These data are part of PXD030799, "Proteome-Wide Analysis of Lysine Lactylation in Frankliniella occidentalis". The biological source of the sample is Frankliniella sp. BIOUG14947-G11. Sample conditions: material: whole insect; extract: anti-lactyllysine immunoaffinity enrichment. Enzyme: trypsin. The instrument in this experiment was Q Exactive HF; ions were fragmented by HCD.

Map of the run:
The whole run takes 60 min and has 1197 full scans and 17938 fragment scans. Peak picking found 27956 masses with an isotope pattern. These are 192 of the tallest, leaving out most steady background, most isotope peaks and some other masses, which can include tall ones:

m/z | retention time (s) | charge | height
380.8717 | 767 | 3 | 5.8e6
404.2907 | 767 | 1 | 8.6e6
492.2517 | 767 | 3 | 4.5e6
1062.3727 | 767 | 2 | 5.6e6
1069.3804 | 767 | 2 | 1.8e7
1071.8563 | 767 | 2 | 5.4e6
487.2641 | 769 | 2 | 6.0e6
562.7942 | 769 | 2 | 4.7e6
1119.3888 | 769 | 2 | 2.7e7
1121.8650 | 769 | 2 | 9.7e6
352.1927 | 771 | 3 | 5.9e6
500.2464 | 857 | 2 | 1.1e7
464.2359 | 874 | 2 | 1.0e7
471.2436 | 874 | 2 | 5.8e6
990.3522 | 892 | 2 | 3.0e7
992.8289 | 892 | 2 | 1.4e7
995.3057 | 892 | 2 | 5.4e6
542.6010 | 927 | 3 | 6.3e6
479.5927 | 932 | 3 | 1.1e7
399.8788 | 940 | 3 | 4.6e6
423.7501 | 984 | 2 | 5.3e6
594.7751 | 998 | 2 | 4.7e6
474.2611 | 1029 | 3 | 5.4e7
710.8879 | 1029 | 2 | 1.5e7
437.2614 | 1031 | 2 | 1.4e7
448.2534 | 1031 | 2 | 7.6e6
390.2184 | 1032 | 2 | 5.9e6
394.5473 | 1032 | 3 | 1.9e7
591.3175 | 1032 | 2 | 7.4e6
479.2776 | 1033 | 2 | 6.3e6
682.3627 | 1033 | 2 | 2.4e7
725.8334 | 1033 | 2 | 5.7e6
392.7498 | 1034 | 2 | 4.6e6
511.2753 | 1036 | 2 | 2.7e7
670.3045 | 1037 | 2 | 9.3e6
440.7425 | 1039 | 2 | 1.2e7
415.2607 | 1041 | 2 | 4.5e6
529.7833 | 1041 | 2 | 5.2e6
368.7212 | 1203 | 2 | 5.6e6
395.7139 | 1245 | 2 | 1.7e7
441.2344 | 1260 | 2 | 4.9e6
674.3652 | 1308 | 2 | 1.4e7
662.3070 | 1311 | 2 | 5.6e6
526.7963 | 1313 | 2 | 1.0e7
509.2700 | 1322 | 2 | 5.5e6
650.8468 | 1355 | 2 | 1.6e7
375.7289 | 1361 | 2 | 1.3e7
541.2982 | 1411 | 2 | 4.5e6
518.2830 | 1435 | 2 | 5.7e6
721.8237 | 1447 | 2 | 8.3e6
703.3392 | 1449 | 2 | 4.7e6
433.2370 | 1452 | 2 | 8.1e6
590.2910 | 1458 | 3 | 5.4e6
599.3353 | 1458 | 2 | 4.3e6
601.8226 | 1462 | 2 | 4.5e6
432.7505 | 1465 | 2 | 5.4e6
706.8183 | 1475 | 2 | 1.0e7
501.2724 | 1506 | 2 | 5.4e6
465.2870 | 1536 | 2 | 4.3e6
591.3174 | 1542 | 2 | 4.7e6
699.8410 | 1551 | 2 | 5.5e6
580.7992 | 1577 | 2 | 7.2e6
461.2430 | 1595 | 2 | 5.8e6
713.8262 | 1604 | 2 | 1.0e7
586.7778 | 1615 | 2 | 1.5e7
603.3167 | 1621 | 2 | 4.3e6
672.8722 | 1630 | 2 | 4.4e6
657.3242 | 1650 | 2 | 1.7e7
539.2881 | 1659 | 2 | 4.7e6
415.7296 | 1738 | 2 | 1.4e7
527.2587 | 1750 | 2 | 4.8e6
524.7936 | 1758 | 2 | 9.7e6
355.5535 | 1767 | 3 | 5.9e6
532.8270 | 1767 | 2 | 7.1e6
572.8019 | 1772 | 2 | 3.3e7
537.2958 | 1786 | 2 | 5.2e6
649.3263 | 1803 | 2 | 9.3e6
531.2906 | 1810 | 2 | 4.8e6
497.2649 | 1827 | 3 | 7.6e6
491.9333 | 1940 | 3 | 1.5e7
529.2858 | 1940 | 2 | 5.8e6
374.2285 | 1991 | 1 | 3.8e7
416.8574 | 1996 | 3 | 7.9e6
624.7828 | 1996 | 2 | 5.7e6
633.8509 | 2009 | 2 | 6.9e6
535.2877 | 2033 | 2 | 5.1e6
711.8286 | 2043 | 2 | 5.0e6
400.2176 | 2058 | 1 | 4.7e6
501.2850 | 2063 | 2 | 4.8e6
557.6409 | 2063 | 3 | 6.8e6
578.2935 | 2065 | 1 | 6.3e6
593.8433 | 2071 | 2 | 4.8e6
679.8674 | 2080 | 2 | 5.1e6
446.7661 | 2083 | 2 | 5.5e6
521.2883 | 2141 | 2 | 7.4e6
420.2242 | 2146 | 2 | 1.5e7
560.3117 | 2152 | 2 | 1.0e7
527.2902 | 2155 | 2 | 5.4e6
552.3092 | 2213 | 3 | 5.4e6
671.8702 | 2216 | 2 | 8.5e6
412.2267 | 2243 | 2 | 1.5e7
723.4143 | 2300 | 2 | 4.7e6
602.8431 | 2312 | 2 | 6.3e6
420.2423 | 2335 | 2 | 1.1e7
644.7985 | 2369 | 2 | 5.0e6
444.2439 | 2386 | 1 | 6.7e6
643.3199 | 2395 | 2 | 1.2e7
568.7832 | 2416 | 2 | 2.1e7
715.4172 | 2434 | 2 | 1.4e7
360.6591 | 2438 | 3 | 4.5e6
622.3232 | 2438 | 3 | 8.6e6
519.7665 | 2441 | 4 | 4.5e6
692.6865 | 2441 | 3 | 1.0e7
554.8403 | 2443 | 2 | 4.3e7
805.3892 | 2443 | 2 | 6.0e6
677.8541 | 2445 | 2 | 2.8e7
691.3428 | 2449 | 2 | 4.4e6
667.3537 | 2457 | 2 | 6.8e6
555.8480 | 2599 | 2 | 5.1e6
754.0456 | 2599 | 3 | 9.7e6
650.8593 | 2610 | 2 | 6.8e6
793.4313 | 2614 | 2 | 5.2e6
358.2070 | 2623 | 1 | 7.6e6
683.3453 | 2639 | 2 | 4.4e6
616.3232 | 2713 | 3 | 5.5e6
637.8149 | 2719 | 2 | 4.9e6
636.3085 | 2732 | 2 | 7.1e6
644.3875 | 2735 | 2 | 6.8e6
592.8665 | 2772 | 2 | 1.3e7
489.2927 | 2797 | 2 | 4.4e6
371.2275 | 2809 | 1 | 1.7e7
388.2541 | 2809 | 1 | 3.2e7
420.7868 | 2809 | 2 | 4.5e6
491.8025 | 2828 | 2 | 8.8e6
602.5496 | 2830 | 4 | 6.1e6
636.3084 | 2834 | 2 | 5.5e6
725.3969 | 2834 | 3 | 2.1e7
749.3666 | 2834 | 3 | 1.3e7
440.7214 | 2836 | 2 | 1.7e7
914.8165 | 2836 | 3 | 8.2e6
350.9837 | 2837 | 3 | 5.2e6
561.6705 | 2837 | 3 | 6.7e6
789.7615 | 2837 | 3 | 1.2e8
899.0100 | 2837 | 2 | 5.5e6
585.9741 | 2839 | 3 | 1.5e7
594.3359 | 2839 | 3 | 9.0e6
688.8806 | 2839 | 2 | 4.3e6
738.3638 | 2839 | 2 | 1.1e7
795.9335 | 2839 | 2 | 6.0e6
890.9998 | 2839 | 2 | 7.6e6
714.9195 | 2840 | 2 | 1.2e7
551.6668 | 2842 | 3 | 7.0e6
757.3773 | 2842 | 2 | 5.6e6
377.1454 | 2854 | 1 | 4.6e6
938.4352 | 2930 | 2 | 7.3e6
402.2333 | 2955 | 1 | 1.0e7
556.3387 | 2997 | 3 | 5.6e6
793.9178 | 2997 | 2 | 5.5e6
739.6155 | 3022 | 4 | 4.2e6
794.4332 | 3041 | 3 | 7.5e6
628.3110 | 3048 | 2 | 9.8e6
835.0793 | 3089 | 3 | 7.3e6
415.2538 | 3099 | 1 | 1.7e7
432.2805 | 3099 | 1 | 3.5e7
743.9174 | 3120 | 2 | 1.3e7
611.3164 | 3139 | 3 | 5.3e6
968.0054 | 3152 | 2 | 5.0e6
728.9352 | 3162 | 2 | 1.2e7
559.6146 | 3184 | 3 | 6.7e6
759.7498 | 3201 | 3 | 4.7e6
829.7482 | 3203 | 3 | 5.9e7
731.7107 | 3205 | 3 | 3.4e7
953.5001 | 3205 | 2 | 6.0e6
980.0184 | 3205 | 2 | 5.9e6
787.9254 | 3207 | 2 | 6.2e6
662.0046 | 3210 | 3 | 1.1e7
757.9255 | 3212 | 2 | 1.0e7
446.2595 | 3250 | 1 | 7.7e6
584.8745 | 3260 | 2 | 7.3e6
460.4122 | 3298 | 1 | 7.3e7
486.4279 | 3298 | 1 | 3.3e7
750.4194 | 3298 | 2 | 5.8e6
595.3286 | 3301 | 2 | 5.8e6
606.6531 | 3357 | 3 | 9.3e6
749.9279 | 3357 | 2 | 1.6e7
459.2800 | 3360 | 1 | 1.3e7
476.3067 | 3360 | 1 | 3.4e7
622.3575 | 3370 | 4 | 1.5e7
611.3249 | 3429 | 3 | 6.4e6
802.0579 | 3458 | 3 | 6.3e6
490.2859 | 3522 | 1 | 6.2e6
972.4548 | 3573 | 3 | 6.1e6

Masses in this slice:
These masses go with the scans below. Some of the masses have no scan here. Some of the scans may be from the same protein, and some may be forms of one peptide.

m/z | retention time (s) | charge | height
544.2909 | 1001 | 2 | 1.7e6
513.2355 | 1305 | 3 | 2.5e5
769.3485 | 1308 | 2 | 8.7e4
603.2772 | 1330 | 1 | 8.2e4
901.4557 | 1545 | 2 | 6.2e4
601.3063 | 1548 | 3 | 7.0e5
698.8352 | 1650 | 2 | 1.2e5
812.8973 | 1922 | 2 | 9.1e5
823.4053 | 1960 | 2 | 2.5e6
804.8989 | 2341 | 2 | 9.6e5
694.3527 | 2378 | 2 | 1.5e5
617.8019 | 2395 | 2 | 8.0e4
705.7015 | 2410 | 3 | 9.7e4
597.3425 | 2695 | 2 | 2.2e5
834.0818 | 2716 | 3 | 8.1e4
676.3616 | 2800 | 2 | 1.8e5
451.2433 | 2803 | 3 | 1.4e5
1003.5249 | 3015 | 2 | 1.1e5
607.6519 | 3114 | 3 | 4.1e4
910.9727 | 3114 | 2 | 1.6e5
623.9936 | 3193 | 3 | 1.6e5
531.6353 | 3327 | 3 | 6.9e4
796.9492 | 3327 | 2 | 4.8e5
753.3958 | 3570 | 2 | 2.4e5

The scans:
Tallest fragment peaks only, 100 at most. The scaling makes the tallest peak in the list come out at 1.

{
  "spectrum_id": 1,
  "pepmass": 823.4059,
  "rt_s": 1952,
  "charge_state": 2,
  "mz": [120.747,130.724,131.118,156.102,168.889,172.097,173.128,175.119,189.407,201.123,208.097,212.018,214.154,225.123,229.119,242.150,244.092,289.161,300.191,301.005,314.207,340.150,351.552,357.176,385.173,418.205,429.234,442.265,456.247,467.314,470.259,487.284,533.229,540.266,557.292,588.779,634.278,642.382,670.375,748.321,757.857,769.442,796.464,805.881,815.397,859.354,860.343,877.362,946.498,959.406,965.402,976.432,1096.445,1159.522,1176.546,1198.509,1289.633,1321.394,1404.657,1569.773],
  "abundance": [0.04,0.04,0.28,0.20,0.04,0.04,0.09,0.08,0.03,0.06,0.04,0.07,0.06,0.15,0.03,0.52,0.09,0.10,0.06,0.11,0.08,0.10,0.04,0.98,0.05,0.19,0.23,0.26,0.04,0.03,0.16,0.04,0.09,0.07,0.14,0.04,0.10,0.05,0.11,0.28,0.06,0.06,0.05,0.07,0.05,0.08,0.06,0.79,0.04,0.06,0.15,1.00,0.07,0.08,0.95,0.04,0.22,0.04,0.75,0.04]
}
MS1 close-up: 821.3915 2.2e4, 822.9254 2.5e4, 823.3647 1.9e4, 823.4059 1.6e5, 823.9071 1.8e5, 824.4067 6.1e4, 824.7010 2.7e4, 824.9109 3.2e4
Interpreted peaks:
y1 +R: 175.119
y2 +N: 289.161
y3 +E: 418.205
y4 +D: 533.229
y5 +T: 634.278
y6 +N: 748.321
y7 +E: 877.362
y8 +V: 976.432
y9 +K(+72.02): 1176.546
y9++: 588.779
y10 +I: 1289.633
y11 +D: 1404.657
b2 +LQ: 242.150
b3 +D: 357.176
b4 +I: 470.259
b5 +K(+72.02): 670.375
b6 +V: 769.442
b9++ +ENT: 557.292
y7-H2O: 859.354
y7-NH3: 860.343
y8-NH3: 959.406
y9-NH3: 1159.522
y12-H2O++: 757.857
b2-NH3: 225.123
b3-NH3: 340.150
a2: 214.154
a4: 442.265
a5: 642.382
DI-CO internal: 201.123
DI internal: 229.119
QD internal: 244.092
K(+72.02)V internal: 300.191
IK(+72.02) internal: 314.207
DIK(+72.02) internal: 429.234
Peptide call: LQDIK(+72.02)VENTDENR (prob. 0.90)
From: Fructose-bisphosphate aldolase (LOC113208513, A0A6J1SS56, Frankliniella occidentalis)

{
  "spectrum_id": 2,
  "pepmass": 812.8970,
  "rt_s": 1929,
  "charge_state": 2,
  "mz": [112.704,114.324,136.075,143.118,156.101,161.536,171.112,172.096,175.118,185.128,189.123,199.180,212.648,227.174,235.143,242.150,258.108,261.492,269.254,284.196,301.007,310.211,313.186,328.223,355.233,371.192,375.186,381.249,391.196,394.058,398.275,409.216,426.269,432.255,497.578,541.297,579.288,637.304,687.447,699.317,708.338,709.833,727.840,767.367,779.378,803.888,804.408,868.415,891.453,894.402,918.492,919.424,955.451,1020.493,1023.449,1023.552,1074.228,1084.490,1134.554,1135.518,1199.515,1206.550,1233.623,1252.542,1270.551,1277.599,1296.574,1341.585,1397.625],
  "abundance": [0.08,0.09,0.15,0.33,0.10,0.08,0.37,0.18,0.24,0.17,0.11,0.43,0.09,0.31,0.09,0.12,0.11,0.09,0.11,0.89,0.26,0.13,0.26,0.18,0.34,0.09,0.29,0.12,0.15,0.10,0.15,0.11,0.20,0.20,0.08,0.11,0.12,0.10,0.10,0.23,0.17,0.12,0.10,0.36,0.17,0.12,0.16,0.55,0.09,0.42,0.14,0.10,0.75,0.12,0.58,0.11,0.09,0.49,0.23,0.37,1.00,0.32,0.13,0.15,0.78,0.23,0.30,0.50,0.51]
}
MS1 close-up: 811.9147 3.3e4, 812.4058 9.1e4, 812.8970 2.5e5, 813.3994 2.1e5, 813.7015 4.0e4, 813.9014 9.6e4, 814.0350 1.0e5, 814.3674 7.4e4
Interpreted peaks:
y1 +R: 175.118
y3 +GK(+72.02): 432.255
y4 +M(+15.99): 579.288
y6 +ST: 767.367
y7 +T: 868.415
y8 +S: 955.451
y9 +E: 1084.490
y10 +D: 1199.515
y11 +A: 1270.551
y12 +A: 1341.585
y13++ +L: 727.840
b2 +GI: 171.112
b3 +L: 284.196
b4 +A: 355.233
b5 +A: 426.269
b6 +D: 541.297
y8-CH4SO: 891.453
y9-CH4SO: 1020.493
y10-CH4SO: 1135.518
y11-CH4SO: 1206.550
y11-H2O: 1252.542
y12-CH4SO: 1277.599
a2: 143.118
a5: 398.275
prec-H2O++: 803.888
LA internal: 185.128
IL-CO internal: 199.180
IL internal: 227.174
AAD internal: 258.108
LAAD internal: 371.192
Peptide call: GILAADESTSTM(+15.99)GK(+72.02)R (prob. 0.90)
From: Fructose-bisphosphate aldolase (LOC113208513, A0A6J1SS56, Frankliniella occidentalis)

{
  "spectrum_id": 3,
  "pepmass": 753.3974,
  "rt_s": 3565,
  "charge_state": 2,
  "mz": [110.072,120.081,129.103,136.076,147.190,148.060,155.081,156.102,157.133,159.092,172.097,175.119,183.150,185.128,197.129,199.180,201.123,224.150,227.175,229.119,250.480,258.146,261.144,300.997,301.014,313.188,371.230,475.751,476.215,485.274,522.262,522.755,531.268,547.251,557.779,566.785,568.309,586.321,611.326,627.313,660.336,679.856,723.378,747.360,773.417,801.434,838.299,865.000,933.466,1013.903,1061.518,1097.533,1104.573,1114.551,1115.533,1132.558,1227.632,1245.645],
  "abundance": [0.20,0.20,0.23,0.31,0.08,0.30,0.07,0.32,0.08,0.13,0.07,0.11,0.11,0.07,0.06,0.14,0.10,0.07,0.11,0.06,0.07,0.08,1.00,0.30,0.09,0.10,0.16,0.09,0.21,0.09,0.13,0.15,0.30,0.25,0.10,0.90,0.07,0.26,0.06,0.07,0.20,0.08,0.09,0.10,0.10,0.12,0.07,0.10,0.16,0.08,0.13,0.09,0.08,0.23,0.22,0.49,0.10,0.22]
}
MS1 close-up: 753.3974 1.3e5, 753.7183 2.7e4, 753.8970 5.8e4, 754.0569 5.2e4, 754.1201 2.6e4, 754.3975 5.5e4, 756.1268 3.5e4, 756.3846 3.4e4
Interpreted peaks:
y1 +E: 148.060
y2 +L: 261.144
b3 +IGK(+72.02): 371.230
b4 +N: 485.274
b5 +T: 586.321
b8 +PSY: 933.466
b9 +Q: 1061.518
b9++: 531.268
b10 +A: 1132.558
b10++: 566.785
b11 +I: 1245.645
b12++ +L: 679.856
b5-H2O: 568.309
b9-H2O++: 522.262
b9-NH3++: 522.755
b10-H2O: 1114.551
b10-NH3: 1115.533
b10-H2O++: 557.779
b11-H2O: 1227.632
a10: 1104.573
AI-CO internal: 157.133
AI internal: 185.128
IL-CO internal: 199.180
IL internal: 227.175
GK(+72.02) internal: 258.146
QAI internal: 313.188
PSYQ internal: 476.215
PSYQA internal: 547.251
PSYQAI internal: 660.336
Y immonium: 136.076
Peptide call: IGK(+72.02)NTPSYQAILE (prob. 0.90)
From: Fructose-bisphosphate aldolase (LOC113208513, A0A6J1SS56, Frankliniella occidentalis)

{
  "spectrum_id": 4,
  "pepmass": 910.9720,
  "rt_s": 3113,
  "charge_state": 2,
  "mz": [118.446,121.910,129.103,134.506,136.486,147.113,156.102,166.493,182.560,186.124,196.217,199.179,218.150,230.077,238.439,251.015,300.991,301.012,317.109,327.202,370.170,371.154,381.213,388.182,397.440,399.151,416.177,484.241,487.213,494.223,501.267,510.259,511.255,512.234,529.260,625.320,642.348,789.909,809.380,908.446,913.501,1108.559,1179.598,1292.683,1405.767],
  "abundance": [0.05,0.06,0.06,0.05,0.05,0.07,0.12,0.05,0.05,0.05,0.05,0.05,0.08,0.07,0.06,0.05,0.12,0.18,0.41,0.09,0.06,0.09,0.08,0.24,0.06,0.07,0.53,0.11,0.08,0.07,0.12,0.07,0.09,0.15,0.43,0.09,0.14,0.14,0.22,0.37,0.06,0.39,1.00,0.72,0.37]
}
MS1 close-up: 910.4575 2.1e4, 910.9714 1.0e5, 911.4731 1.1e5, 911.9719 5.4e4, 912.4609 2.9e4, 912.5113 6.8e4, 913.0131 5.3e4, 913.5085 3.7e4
Interpreted peaks:
y1 +K: 147.113
y2 +A: 218.150
y3 +Y: 381.213
y4 +E: 510.259
y7 +NNA: 809.380
y8 +V: 908.446
y9 +K(+72.02): 1108.559
y10 +A: 1179.598
y11 +I: 1292.683
y12 +L: 1405.767
b3 +SDN: 317.109
b4 +V: 416.177
b5 +L: 529.260
b6 +I: 642.348
b8 +AK(+72.02): 913.501
y1-H2O: 129.103
b4-NH3: 399.151
b5-H2O: 511.255
b5-NH3: 512.234
b6-NH3: 625.320
a4: 388.182
a5: 501.267
DN internal: 230.077
NVL internal: 327.202
Peptide call: SDNVLIAK(+72.02)VNNAEYAK (prob. 0.90)
From: Vitellogenin-like (LOC127752334, A0A9C6XW84, Frankliniella occidentalis)

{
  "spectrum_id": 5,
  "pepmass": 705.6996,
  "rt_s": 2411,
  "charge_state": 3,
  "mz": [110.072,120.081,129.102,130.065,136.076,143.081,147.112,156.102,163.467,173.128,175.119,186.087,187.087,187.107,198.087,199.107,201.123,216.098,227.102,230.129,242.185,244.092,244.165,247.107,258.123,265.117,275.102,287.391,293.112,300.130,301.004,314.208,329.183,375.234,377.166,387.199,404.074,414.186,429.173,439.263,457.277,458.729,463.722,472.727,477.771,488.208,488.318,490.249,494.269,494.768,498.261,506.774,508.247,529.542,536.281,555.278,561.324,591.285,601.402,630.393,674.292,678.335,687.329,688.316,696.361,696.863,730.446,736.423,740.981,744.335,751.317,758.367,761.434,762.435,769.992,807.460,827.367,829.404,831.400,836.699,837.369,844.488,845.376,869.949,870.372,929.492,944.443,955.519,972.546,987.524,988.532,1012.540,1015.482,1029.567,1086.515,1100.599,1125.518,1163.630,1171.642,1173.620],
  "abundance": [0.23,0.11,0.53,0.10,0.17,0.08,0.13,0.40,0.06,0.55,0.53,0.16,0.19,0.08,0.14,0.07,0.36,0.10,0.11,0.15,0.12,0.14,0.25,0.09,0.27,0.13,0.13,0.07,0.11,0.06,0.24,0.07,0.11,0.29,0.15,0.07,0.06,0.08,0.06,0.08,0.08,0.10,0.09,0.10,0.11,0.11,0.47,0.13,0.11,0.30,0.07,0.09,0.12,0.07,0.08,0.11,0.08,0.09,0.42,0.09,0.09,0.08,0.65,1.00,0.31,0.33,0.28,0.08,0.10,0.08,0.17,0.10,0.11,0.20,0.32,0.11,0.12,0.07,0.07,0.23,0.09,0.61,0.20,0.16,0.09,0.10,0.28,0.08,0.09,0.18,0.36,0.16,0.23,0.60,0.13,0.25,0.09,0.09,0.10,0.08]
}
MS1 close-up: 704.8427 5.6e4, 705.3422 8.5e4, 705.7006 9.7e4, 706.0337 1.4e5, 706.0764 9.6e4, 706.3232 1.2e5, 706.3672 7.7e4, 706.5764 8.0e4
Interpreted peaks:
y1 +R: 175.119
y2 +K(+72.02): 375.234
y3 +L: 488.318
y4 +L: 601.402
y5 +E: 730.446
y6 +N: 844.488
y7 +Q: 972.546
y8 +G: 1029.567
y9 +A: 1100.599
y10 +A: 1171.642
y17++: 929.492
b2 +AW: 258.123
b7: 744.335
b8 +T: 845.376
b9 +V: 944.443
b9++: 472.727
b10 +A: 1015.482
b10++: 508.247
b11 +A: 1086.515
y7-NH3: 955.519
y7-H2O++: 477.771
y8-NH3: 1012.540
y8-NH3++: 506.774
b8-H2O: 827.367
b8-H2O++: 414.186
b9-H2O++: 463.722
a2: 230.129
GQN internal: 300.130
GQNE internal: 429.173
Peptide call: AWGGKDETVAAGQNELLK(+72.02)R (prob. 0.90)
From: Fructose-bisphosphate aldolase (LOC113208513, A0A6J1SS56, Frankliniella occidentalis)

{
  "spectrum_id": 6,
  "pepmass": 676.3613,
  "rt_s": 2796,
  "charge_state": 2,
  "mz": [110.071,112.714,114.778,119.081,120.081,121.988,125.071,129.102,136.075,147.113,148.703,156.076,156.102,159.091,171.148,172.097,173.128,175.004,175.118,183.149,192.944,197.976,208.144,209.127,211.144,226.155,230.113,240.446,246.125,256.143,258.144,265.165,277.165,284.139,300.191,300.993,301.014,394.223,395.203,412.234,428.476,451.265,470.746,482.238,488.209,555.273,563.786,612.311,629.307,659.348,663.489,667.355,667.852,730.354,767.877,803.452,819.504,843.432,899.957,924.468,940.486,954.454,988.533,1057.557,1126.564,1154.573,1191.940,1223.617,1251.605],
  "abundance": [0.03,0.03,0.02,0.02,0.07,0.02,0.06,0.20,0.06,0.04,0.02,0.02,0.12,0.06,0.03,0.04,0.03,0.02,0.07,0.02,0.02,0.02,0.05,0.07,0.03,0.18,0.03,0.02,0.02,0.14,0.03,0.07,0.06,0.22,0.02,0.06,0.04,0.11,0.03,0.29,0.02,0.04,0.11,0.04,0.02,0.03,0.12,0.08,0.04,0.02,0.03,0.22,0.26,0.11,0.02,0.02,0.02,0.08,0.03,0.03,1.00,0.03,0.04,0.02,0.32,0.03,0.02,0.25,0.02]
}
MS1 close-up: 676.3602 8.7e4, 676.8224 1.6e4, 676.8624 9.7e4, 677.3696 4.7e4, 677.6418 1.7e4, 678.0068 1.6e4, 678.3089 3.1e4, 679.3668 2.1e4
Interpreted peaks:
y1 +R: 175.118
y3 +YG: 395.203
y4 +S: 482.238
y5 +F: 629.307
y6 +T: 730.354
y7 +L: 843.432
y8 +P: 940.486
y8++: 470.746
y9 +W: 1126.564
y9++: 563.786
y10 +P: 1223.617
y10++: 612.311
b2 +KP: 226.155
b3 +W: 412.234
y9-NH3++: 555.273
b2-H2O: 208.144
b2-NH3: 209.127
b3-H2O: 394.223
prec-H2O++: 667.355
prec-NH3++: 667.852
PL-CO internal: 183.149
PL internal: 211.144
PW-CO internal: 256.143
PW internal: 284.139
F immonium: 120.081
Y immonium: 136.075
W immonium: 159.091
Peptide call: KPWPLTFSYGR (prob. 0.99)
From: Fructose-bisphosphate aldolase (LOC113208513, A0A6J1SS56, Frankliniella occidentalis)

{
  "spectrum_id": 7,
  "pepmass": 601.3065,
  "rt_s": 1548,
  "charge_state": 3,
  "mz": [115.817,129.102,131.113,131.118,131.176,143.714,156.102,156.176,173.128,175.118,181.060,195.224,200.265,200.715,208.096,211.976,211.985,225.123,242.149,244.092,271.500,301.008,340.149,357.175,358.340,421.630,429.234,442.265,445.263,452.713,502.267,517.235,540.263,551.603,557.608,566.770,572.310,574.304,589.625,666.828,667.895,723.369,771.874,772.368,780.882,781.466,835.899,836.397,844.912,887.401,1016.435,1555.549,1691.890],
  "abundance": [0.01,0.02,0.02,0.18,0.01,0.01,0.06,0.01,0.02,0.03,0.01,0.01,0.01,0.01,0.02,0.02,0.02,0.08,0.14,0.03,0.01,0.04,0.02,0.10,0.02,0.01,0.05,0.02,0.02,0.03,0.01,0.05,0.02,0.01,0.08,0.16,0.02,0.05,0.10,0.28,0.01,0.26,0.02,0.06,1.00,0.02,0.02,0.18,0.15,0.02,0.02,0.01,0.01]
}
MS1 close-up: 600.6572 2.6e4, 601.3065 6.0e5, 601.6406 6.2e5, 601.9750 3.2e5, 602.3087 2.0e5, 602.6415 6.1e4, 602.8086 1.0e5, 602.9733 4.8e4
Relative to scan 1, this peptide measures about 156.10 Da heavier. The peaks in common include that scan's b2, b3 and y1. Shifted by that mass, divided by the ion's charge: scan 1's y2 to 445.263 (y3 here), y3 to 574.304 (y4 here), y9++ to 666.828 (y10++ here).
Interpreted peaks:
y1 +R: 175.118
y3 +NR: 445.263
y4 +E: 574.304
y7++ +NTD: 452.713
y8++ +E: 517.235
y9++ +V: 566.770
y10++ +K(+72.02): 666.828
y11++ +I: 723.369
y12++ +D: 780.882
y13++ +Q: 844.912
b2 +LQ: 242.149
b3 +D: 357.175
y6-H2O: 772.368
y7-NH3: 887.401
y8-NH3: 1016.435
y12-H2O++: 771.874
y13-H2O++: 835.899
y13-NH3++: 836.397
b2-NH3: 225.123
b3-NH3: 340.149
QD internal: 244.092
DIK(+72.02) internal: 429.234
Peptide call: LQDIK(+72.02)VENTDENRR (prob. 0.90)
From: Fructose-bisphosphate aldolase (LOC113208513, A0A6J1SS56, Frankliniella occidentalis)

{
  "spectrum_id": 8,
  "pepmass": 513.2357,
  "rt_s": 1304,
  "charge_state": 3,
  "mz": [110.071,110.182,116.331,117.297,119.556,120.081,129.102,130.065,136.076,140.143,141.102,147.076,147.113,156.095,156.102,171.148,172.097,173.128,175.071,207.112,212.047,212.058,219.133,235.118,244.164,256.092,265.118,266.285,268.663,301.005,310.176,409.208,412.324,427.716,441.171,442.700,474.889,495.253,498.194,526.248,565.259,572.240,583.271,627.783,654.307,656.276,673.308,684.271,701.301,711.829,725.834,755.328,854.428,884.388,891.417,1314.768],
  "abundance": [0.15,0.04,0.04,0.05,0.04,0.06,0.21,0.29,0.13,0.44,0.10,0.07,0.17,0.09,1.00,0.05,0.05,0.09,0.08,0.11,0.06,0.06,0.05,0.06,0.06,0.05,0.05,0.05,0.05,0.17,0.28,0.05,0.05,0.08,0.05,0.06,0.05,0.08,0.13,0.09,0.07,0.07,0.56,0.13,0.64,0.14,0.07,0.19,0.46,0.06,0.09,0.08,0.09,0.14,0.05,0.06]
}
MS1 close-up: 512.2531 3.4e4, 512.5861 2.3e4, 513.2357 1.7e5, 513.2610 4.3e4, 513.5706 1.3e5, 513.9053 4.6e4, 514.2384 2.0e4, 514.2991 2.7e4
Interpreted peaks:
y1 +K: 147.113
y2 +Y: 310.176
y4 +SE: 526.248
y5 +G: 583.271
y6 +A: 654.307
y7 +K(+72.02): 854.428
y7++: 427.716
y12++: 725.834
b2 +SS: 175.071
b4 +EH: 441.171
b5 +G: 498.194
b6 +W: 684.271
b7 +K(+72.02): 884.388
b7++: 442.700
y1-H2O: 129.102
y5-H2O: 565.259
y11-H2O++: 673.308
a2: 147.076
a6: 656.276
H immonium: 110.071
Y immonium: 136.076
Peptide call: SSEHGWK(+72.02)AGSEYK (prob. 0.90)
From: Vitellogenin-like (LOC127752334, A0A9C6XW84, Frankliniella occidentalis)

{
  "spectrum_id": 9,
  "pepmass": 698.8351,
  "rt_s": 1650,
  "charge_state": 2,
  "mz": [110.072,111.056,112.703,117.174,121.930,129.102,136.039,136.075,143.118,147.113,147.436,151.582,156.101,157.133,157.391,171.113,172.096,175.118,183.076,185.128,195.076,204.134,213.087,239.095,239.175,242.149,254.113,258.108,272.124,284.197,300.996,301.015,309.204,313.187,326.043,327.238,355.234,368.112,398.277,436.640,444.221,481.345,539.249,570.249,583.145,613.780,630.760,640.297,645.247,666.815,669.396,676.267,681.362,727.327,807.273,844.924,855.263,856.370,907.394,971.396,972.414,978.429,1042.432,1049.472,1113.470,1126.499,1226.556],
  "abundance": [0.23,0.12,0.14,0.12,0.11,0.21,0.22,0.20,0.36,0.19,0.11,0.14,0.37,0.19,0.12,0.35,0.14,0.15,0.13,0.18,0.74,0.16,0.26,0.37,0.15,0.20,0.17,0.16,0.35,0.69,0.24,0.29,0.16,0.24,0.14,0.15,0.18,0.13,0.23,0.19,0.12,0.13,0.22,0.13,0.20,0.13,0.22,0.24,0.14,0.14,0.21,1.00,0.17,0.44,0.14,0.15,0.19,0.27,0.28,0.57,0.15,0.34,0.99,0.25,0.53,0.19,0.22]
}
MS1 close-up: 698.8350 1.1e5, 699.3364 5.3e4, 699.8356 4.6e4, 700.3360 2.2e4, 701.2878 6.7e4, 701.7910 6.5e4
Relative to scan 2, the neutral mass is about 228.12 Da lighter. Recurring here: that scan's b2, b3 and b4. Shifted by that mass: that scan's y3 to 204.134 (y2 here), y6 to 539.249 (y5 here), y7 to 640.297 (y6 here), y8 to 727.327 (y7 here), y9 to 856.370 (y8 here).
Interpreted peaks:
y1 +K: 147.113
y2 +G: 204.134
y5 +STM(+15.99): 539.249
y6 +T: 640.297
y7 +S: 727.327
y8 +E: 856.370
y9 +D: 971.396
y10 +A: 1042.432
y11 +A: 1113.470
y12 +L: 1226.556
y12++: 613.780
b2 +GI: 171.113
b3 +L: 284.197
b4 +A: 355.234
y1-H2O: 129.102
y9-CH4SO: 907.394
y11-CH4SO: 1049.472
a2: 143.118
a4: 327.238
AAD internal: 258.108
Peptide call: GILAADESTSTM(+15.99)GK (prob. 0.99)
From: Fructose-bisphosphate aldolase (LOC113208513, A0A6J1SS56, Frankliniella occidentalis)

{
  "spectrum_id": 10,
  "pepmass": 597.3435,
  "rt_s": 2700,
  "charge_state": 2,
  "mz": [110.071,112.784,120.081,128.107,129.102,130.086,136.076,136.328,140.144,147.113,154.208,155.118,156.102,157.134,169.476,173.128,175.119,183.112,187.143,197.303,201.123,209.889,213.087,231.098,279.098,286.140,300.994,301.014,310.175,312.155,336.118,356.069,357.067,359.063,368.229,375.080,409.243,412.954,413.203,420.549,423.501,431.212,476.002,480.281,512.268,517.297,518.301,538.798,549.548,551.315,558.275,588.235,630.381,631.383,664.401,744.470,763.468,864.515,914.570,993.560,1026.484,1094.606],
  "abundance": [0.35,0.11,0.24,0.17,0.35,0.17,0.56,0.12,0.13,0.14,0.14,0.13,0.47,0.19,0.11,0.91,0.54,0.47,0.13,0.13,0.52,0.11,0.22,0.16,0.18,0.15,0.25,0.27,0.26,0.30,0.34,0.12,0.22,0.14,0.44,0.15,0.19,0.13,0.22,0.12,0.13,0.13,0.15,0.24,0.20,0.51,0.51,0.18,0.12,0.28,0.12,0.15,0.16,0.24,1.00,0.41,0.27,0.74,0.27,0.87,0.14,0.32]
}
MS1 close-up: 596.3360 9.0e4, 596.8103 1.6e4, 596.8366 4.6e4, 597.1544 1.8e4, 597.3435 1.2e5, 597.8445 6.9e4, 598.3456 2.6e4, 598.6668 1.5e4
Interpreted peaks:
y1 +K: 147.113
y2 +Y: 310.175
y3 +V: 409.243
y4 +A: 480.281
y5 +A: 551.315
y6 +L: 664.401
y7 +V: 763.468
y8 +T: 864.515
y9 +E: 993.560
y10 +T: 1094.606
b2 +VT: 201.123
b4 +ET: 431.212
y1-H2O: 129.102
y1-NH3: 130.086
y10-H2O++: 538.798
b2-H2O: 183.112
b3-H2O: 312.155
b4-H2O: 413.203
b5-H2O: 512.268
a2: 173.128
TE-H2O internal: 213.087
TE internal: 231.098
Y immonium: 136.076
Peptide call: VTETVLAAVYK (prob. 0.99)
From: Fructose-bisphosphate aldolase (LOC113208513, A0A6J1SS56, Frankliniella occidentalis)

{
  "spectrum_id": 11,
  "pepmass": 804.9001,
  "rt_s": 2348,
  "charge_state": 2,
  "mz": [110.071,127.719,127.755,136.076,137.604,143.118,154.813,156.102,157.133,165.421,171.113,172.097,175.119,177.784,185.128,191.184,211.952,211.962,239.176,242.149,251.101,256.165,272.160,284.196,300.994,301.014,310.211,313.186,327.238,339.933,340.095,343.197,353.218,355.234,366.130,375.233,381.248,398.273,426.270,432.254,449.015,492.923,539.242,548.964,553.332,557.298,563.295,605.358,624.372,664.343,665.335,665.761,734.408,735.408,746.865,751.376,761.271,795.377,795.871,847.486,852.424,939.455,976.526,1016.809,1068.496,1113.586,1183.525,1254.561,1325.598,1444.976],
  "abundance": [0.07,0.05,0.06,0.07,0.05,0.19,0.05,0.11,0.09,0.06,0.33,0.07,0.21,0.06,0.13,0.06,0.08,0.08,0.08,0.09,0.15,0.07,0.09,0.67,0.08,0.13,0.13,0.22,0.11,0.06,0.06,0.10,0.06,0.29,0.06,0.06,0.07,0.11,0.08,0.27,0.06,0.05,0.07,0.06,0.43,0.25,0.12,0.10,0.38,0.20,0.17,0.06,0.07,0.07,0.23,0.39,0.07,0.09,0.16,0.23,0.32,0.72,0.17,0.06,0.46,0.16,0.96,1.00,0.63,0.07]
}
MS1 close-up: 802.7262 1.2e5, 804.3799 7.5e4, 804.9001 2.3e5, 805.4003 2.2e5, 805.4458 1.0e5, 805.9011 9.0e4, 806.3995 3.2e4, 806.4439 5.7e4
Against scan 2, the neutral mass is about 15.99 Da lighter. Shared peaks include scan 2's b2, b3, b4, b5, y1 and y3. Moved by the same mass: scan 2's y4 to 563.295, y6 to 751.376, y7 to 852.424, y8 to 939.455, y9 to 1068.496.
Interpreted peaks:
y1 +R: 175.119
y2 +K(+72.02): 375.233
y3 +G: 432.254
y4 +M: 563.295
y5 +T: 664.343
y6 +S: 751.376
y7 +T: 852.424
y8 +S: 939.455
y9 +E: 1068.496
y10 +D: 1183.525
y11 +A: 1254.561
y12 +A: 1325.598
b2 +GI: 171.113
b3 +L: 284.196
b4 +A: 355.234
b5 +A: 426.270
a2: 143.118
a4: 327.238
a5: 398.273
LA-CO internal: 157.133
LA internal: 185.128
LAA internal: 256.165
Peptide call: GILAADESTSTMGK(+72.02)R (prob. 0.90)
From: Fructose-bisphosphate aldolase (LOC113208513, A0A6J1SS56, Frankliniella occidentalis)

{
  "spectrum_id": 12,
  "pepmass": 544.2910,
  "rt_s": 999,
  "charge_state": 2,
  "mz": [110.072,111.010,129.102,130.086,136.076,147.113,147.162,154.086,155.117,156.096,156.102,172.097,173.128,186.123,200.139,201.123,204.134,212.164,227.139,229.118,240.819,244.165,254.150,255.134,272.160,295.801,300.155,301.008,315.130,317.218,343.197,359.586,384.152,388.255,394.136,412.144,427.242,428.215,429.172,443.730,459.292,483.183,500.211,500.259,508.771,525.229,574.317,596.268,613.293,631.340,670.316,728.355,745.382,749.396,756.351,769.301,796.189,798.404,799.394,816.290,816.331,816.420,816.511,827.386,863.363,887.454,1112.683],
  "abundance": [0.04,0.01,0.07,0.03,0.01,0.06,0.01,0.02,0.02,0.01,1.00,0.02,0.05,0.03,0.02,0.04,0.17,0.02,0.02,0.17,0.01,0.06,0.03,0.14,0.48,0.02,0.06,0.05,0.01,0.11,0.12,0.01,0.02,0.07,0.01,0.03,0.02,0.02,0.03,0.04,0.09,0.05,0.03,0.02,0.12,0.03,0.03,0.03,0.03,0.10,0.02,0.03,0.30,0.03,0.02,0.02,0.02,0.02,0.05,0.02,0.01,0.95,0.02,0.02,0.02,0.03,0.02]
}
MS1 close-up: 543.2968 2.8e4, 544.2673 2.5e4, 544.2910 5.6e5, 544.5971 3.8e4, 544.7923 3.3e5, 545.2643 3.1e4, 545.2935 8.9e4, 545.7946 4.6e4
Interpreted peaks:
y1 +K: 147.113
y2 +G: 204.134
y3 +L: 317.218
y4 +A: 388.255
y5 +A: 459.292
y6 +D: 574.317
y7 +G: 631.340
y8 +N: 745.382
y9 +A: 816.420
y10++ +K(+72.02): 508.771
b2 +AK(+72.02): 272.160
b3 +A: 343.197
y1-H2O: 129.102
y1-NH3: 130.086
y2-H2O: 186.123
y8-NH3: 728.355
y9-H2O: 798.404
y9-NH3: 799.394
y10-NH3++: 500.259
b2-H2O: 254.150
b2-NH3: 255.134
a2: 244.165
GDAA internal: 315.130
Peptide call: AK(+72.02)ANGDAALGK (prob. 0.90)
From: Fructose-bisphosphate aldolase (LOC113208513, A0A6J1SS56, Frankliniella occidentalis)

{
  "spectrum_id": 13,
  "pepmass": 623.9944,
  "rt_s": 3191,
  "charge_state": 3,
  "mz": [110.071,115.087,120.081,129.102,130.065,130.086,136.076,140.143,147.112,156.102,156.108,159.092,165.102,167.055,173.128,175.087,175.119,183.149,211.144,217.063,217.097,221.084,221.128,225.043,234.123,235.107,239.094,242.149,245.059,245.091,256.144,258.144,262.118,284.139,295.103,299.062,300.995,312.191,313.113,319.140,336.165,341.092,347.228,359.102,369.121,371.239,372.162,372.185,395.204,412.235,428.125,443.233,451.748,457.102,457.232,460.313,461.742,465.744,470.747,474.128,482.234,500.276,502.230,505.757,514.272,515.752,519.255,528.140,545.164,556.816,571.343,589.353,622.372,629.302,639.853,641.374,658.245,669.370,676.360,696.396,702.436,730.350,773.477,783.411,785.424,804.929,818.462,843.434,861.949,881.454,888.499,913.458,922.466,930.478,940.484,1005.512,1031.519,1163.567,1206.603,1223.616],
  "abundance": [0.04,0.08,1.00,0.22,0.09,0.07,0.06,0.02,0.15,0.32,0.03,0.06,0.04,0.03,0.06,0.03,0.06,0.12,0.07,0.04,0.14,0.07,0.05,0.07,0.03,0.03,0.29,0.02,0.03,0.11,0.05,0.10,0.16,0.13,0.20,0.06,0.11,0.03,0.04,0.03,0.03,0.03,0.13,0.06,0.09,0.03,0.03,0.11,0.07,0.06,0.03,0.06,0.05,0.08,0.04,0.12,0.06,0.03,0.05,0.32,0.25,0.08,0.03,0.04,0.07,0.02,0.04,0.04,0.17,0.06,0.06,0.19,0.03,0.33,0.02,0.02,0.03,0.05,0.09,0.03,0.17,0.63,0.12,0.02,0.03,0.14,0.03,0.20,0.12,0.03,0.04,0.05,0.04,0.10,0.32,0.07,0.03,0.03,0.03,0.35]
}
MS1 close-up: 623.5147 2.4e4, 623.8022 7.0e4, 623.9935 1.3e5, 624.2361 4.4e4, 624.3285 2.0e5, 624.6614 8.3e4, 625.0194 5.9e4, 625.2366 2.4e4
Relative to scan 6, the neutral mass is about 518.25 Da heavier. The peaks in common include scan 6's y3, y4, y5, y6, y7, y8, y8++ and y10. Moved by the same mass: scan 6's b3 to 930.478 (b7 here).
Interpreted peaks:
y1 +R: 175.119
y3 +YG: 395.204
y4 +S: 482.234
y5 +F: 629.302
y6 +T: 730.350
y7 +L: 843.434
y8 +P: 940.484
y8++: 470.747
y10 +PW: 1223.616
y11++ +K: 676.360
y13++ +GK(+72.02): 804.929
y14++ +N: 861.949
b2 +FN: 262.118
b3 +G: 319.140
b4 +K(+72.02): 519.255
b7 +KPW: 930.478
b7++: 465.744
b8++ +P: 514.272
y8-H2O++: 461.742
b2-NH3: 245.091
b4-NH3: 502.230
b7-NH3: 913.458
b7-NH3++: 457.232
b8-NH3++: 505.757
a2: 234.123
PL-CO internal: 183.149
PL internal: 211.144
FS-H2O internal: 217.097
FS internal: 235.107
PW-CO internal: 256.144
GK(+72.02) internal: 258.144
PW internal: 284.139
PLT internal: 312.191
NGK(+72.02) internal: 372.185
KPW internal: 412.235
F immonium: 120.081
Y immonium: 136.076
W immonium: 159.092
Peptide call: FNGK(+72.02)KPWPLTFSYGR (prob. 0.90)
From: Fructose-bisphosphate aldolase (LOC113208513, A0A6J1SS56, Frankliniella occidentalis)

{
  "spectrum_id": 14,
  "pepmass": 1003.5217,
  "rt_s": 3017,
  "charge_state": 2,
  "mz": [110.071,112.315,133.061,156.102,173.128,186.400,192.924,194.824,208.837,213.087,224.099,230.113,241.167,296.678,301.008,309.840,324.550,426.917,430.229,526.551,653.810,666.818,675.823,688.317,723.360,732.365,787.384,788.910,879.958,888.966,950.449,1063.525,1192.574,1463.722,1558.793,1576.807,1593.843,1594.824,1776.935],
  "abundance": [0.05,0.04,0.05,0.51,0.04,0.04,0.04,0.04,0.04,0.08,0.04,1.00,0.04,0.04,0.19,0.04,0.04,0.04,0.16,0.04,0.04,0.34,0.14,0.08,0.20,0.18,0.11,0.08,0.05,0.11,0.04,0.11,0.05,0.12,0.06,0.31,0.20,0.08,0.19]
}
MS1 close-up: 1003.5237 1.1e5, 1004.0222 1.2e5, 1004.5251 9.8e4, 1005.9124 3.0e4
Interpreted peaks:
y1 +N: 133.061
y2 +P: 230.113
y3 +K(+72.02): 430.229
b6: 688.317
b7 +V: 787.384
b8 +Y: 950.449
b9 +L: 1063.525
b10 +E: 1192.574
b12++ +GT: 675.823
b13 +L: 1463.722
b13++: 732.365
b14 +L: 1576.807
b14++: 788.910
b15 +K(+72.02): 1776.935
b15++: 888.966
y2-NH3: 213.087
b12-H2O++: 666.818
b13-H2O++: 723.360
b14-H2O: 1558.793
b15-H2O++: 879.958
H immonium: 110.071
Peptide call: ALNDHHVYLEGTLLK(+72.02)PN (prob. 0.90)
From: Fructose-bisphosphate aldolase (LOC113208513, A0A6J1SS56, Frankliniella occidentalis)

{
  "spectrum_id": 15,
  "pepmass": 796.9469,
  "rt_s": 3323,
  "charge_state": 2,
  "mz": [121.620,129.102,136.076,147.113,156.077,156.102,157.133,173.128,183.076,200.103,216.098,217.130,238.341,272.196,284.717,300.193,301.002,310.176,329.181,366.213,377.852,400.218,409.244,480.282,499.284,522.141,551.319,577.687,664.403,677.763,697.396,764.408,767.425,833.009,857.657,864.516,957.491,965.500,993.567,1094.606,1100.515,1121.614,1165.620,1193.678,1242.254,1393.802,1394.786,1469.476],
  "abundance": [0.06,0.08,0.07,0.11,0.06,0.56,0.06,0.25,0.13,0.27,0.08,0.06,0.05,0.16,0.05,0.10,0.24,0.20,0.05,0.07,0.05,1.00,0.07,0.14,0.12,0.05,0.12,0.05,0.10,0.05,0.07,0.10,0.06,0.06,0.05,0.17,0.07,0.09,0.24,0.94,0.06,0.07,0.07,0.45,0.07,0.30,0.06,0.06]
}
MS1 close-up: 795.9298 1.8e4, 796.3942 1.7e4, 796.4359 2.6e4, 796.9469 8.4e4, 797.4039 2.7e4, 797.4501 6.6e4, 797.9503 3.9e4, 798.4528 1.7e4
Compared with scan 10, this peptide measures about 399.21 Da heavier. Shared peaks include that scan's y2, y3, y4, y5, y6, y8, y9 and y10.
Interpreted peaks:
y1 +K: 147.113
y2 +Y: 310.176
y3 +V: 409.244
y4 +A: 480.282
y5 +A: 551.319
y6 +L: 664.403
y8 +TV: 864.516
y9 +E: 993.567
y10 +T: 1094.606
y11 +V: 1193.678
y12 +K(+72.02): 1393.802
y12++: 697.396
b2 +AQ: 200.103
b3 +K(+72.02): 400.218
b4 +V: 499.284
y1-H2O: 129.102
b2-NH3: 183.076
K(+72.02)V-CO internal: 272.196
K(+72.02)V internal: 300.193
QK(+72.02) internal: 329.181
Y immonium: 136.076
Peptide call: AQK(+72.02)VTETVLAAVYK (prob. 0.90)
From: Fructose-bisphosphate aldolase (LOC113208513, A0A6J1SS56, Frankliniella occidentalis)

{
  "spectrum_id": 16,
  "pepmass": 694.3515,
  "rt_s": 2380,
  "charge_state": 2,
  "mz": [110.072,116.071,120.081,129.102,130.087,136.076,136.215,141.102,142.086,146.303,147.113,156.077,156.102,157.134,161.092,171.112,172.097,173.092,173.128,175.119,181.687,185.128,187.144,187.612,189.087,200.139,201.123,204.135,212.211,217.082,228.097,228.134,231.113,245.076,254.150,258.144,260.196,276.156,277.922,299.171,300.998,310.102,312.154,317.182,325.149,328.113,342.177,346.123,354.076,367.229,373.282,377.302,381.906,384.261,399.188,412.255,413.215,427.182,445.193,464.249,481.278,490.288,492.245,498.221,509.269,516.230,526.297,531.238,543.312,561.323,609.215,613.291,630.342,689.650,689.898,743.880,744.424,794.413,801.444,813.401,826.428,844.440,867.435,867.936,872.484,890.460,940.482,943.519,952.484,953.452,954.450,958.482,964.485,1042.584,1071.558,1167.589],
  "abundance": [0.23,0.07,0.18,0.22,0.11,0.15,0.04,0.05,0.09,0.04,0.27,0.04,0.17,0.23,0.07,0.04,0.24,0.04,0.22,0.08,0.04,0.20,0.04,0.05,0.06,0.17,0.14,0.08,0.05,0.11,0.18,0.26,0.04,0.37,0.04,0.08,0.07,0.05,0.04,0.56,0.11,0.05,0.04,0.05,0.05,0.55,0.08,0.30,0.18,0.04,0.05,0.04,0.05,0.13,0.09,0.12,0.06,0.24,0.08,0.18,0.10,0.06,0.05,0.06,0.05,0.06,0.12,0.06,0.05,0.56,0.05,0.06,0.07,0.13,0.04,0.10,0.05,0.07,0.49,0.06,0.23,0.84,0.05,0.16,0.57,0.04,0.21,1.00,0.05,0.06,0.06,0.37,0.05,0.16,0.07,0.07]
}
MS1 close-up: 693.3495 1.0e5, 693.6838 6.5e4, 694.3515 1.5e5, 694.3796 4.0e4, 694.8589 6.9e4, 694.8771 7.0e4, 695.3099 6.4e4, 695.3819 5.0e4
Interpreted peaks:
y1 +K: 147.113
y2 +L: 260.196
y3 +L: 373.282
y6 +QNE: 744.424
y7 +G: 801.444
y8 +A: 872.484
y9 +A: 943.519
y10 +V: 1042.584
b2 +DE: 245.076
b3 +T: 346.123
b4 +V: 445.193
b5 +A: 516.230
y1-H2O: 129.102
y1-NH3: 130.087
b3-H2O: 328.113
b4-H2O: 427.182
b5-H2O: 498.221
a2: 217.082
VAAG internal: 299.171
Peptide call: DETVAAGQNELLK (prob. 0.90)
From: Fructose-bisphosphate aldolase (LOC113208513, A0A6J1SS56, Frankliniella occidentalis)

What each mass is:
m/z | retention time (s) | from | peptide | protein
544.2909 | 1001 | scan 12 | AK(+72.02)ANGDAALGK | Fructose-bisphosphate aldolase (A0A6J1SS56)
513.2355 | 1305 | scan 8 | SSEHGWK(+72.02)AGSEYK | Vitellogenin-like (A0A9C6XW84)
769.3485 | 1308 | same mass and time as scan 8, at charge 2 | SSEHGWK(+72.02)AGSEYK | Vitellogenin-like (A0A9C6XW84)
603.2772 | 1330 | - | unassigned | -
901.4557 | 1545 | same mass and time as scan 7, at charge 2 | LQDIK(+72.02)VENTDENRR | Fructose-bisphosphate aldolase (A0A6J1SS56)
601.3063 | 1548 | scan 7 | LQDIK(+72.02)VENTDENRR | Fructose-bisphosphate aldolase (A0A6J1SS56)
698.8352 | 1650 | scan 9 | GILAADESTSTM(+15.99)GK | Fructose-bisphosphate aldolase (A0A6J1SS56)
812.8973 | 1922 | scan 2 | GILAADESTSTM(+15.99)GK(+72.02)R | Fructose-bisphosphate aldolase (A0A6J1SS56)
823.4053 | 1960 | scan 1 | LQDIK(+72.02)VENTDENR | Fructose-bisphosphate aldolase (A0A6J1SS56)
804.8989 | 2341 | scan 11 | GILAADESTSTMGK(+72.02)R | Fructose-bisphosphate aldolase (A0A6J1SS56)
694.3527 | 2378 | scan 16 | DETVAAGQNELLK | Fructose-bisphosphate aldolase (A0A6J1SS56)
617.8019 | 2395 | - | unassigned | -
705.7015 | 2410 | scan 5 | AWGGKDETVAAGQNELLK(+72.02)R | Fructose-bisphosphate aldolase (A0A6J1SS56)
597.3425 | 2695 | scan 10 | VTETVLAAVYK | Fructose-bisphosphate aldolase (A0A6J1SS56)
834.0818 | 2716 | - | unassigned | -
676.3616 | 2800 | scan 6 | KPWPLTFSYGR | Fructose-bisphosphate aldolase (A0A6J1SS56)
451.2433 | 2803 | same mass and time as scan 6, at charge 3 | KPWPLTFSYGR | Fructose-bisphosphate aldolase (A0A6J1SS56)
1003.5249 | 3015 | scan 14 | ALNDHHVYLEGTLLK(+72.02)PN | Fructose-bisphosphate aldolase (A0A6J1SS56)
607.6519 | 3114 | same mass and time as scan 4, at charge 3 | SDNVLIAK(+72.02)VNNAEYAK | Vitellogenin-like (A0A9C6XW84)
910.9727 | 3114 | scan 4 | SDNVLIAK(+72.02)VNNAEYAK | Vitellogenin-like (A0A9C6XW84)
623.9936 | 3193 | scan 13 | FNGK(+72.02)KPWPLTFSYGR | Fructose-bisphosphate aldolase (A0A6J1SS56)
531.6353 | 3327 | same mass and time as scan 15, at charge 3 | AQK(+72.02)VTETVLAAVYK | Fructose-bisphosphate aldolase (A0A6J1SS56)
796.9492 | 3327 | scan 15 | AQK(+72.02)VTETVLAAVYK | Fructose-bisphosphate aldolase (A0A6J1SS56)
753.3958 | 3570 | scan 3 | IGK(+72.02)NTPSYQAILE | Fructose-bisphosphate aldolase (A0A6J1SS56)

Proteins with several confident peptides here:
- Scans 1, 2, 3, 5, 6, 7, 9, 10, 11, 12, 13, 14, 15 and 16: 13 peptides of Fructose-bisphosphate aldolase (LOC113208513, A0A6J1SS56, Frankliniella occidentalis). These scans cover residues 29-57, 154-166, 202-232, 290-304 and 313-342 of its 363 residues.
- Scans 4 and 8: 2 peptides of Vitellogenin-like (LOC127752334, A0A9C6XW84, Frankliniella occidentalis). These scans cover residues 18-30 and 63-78 of its 231 residues.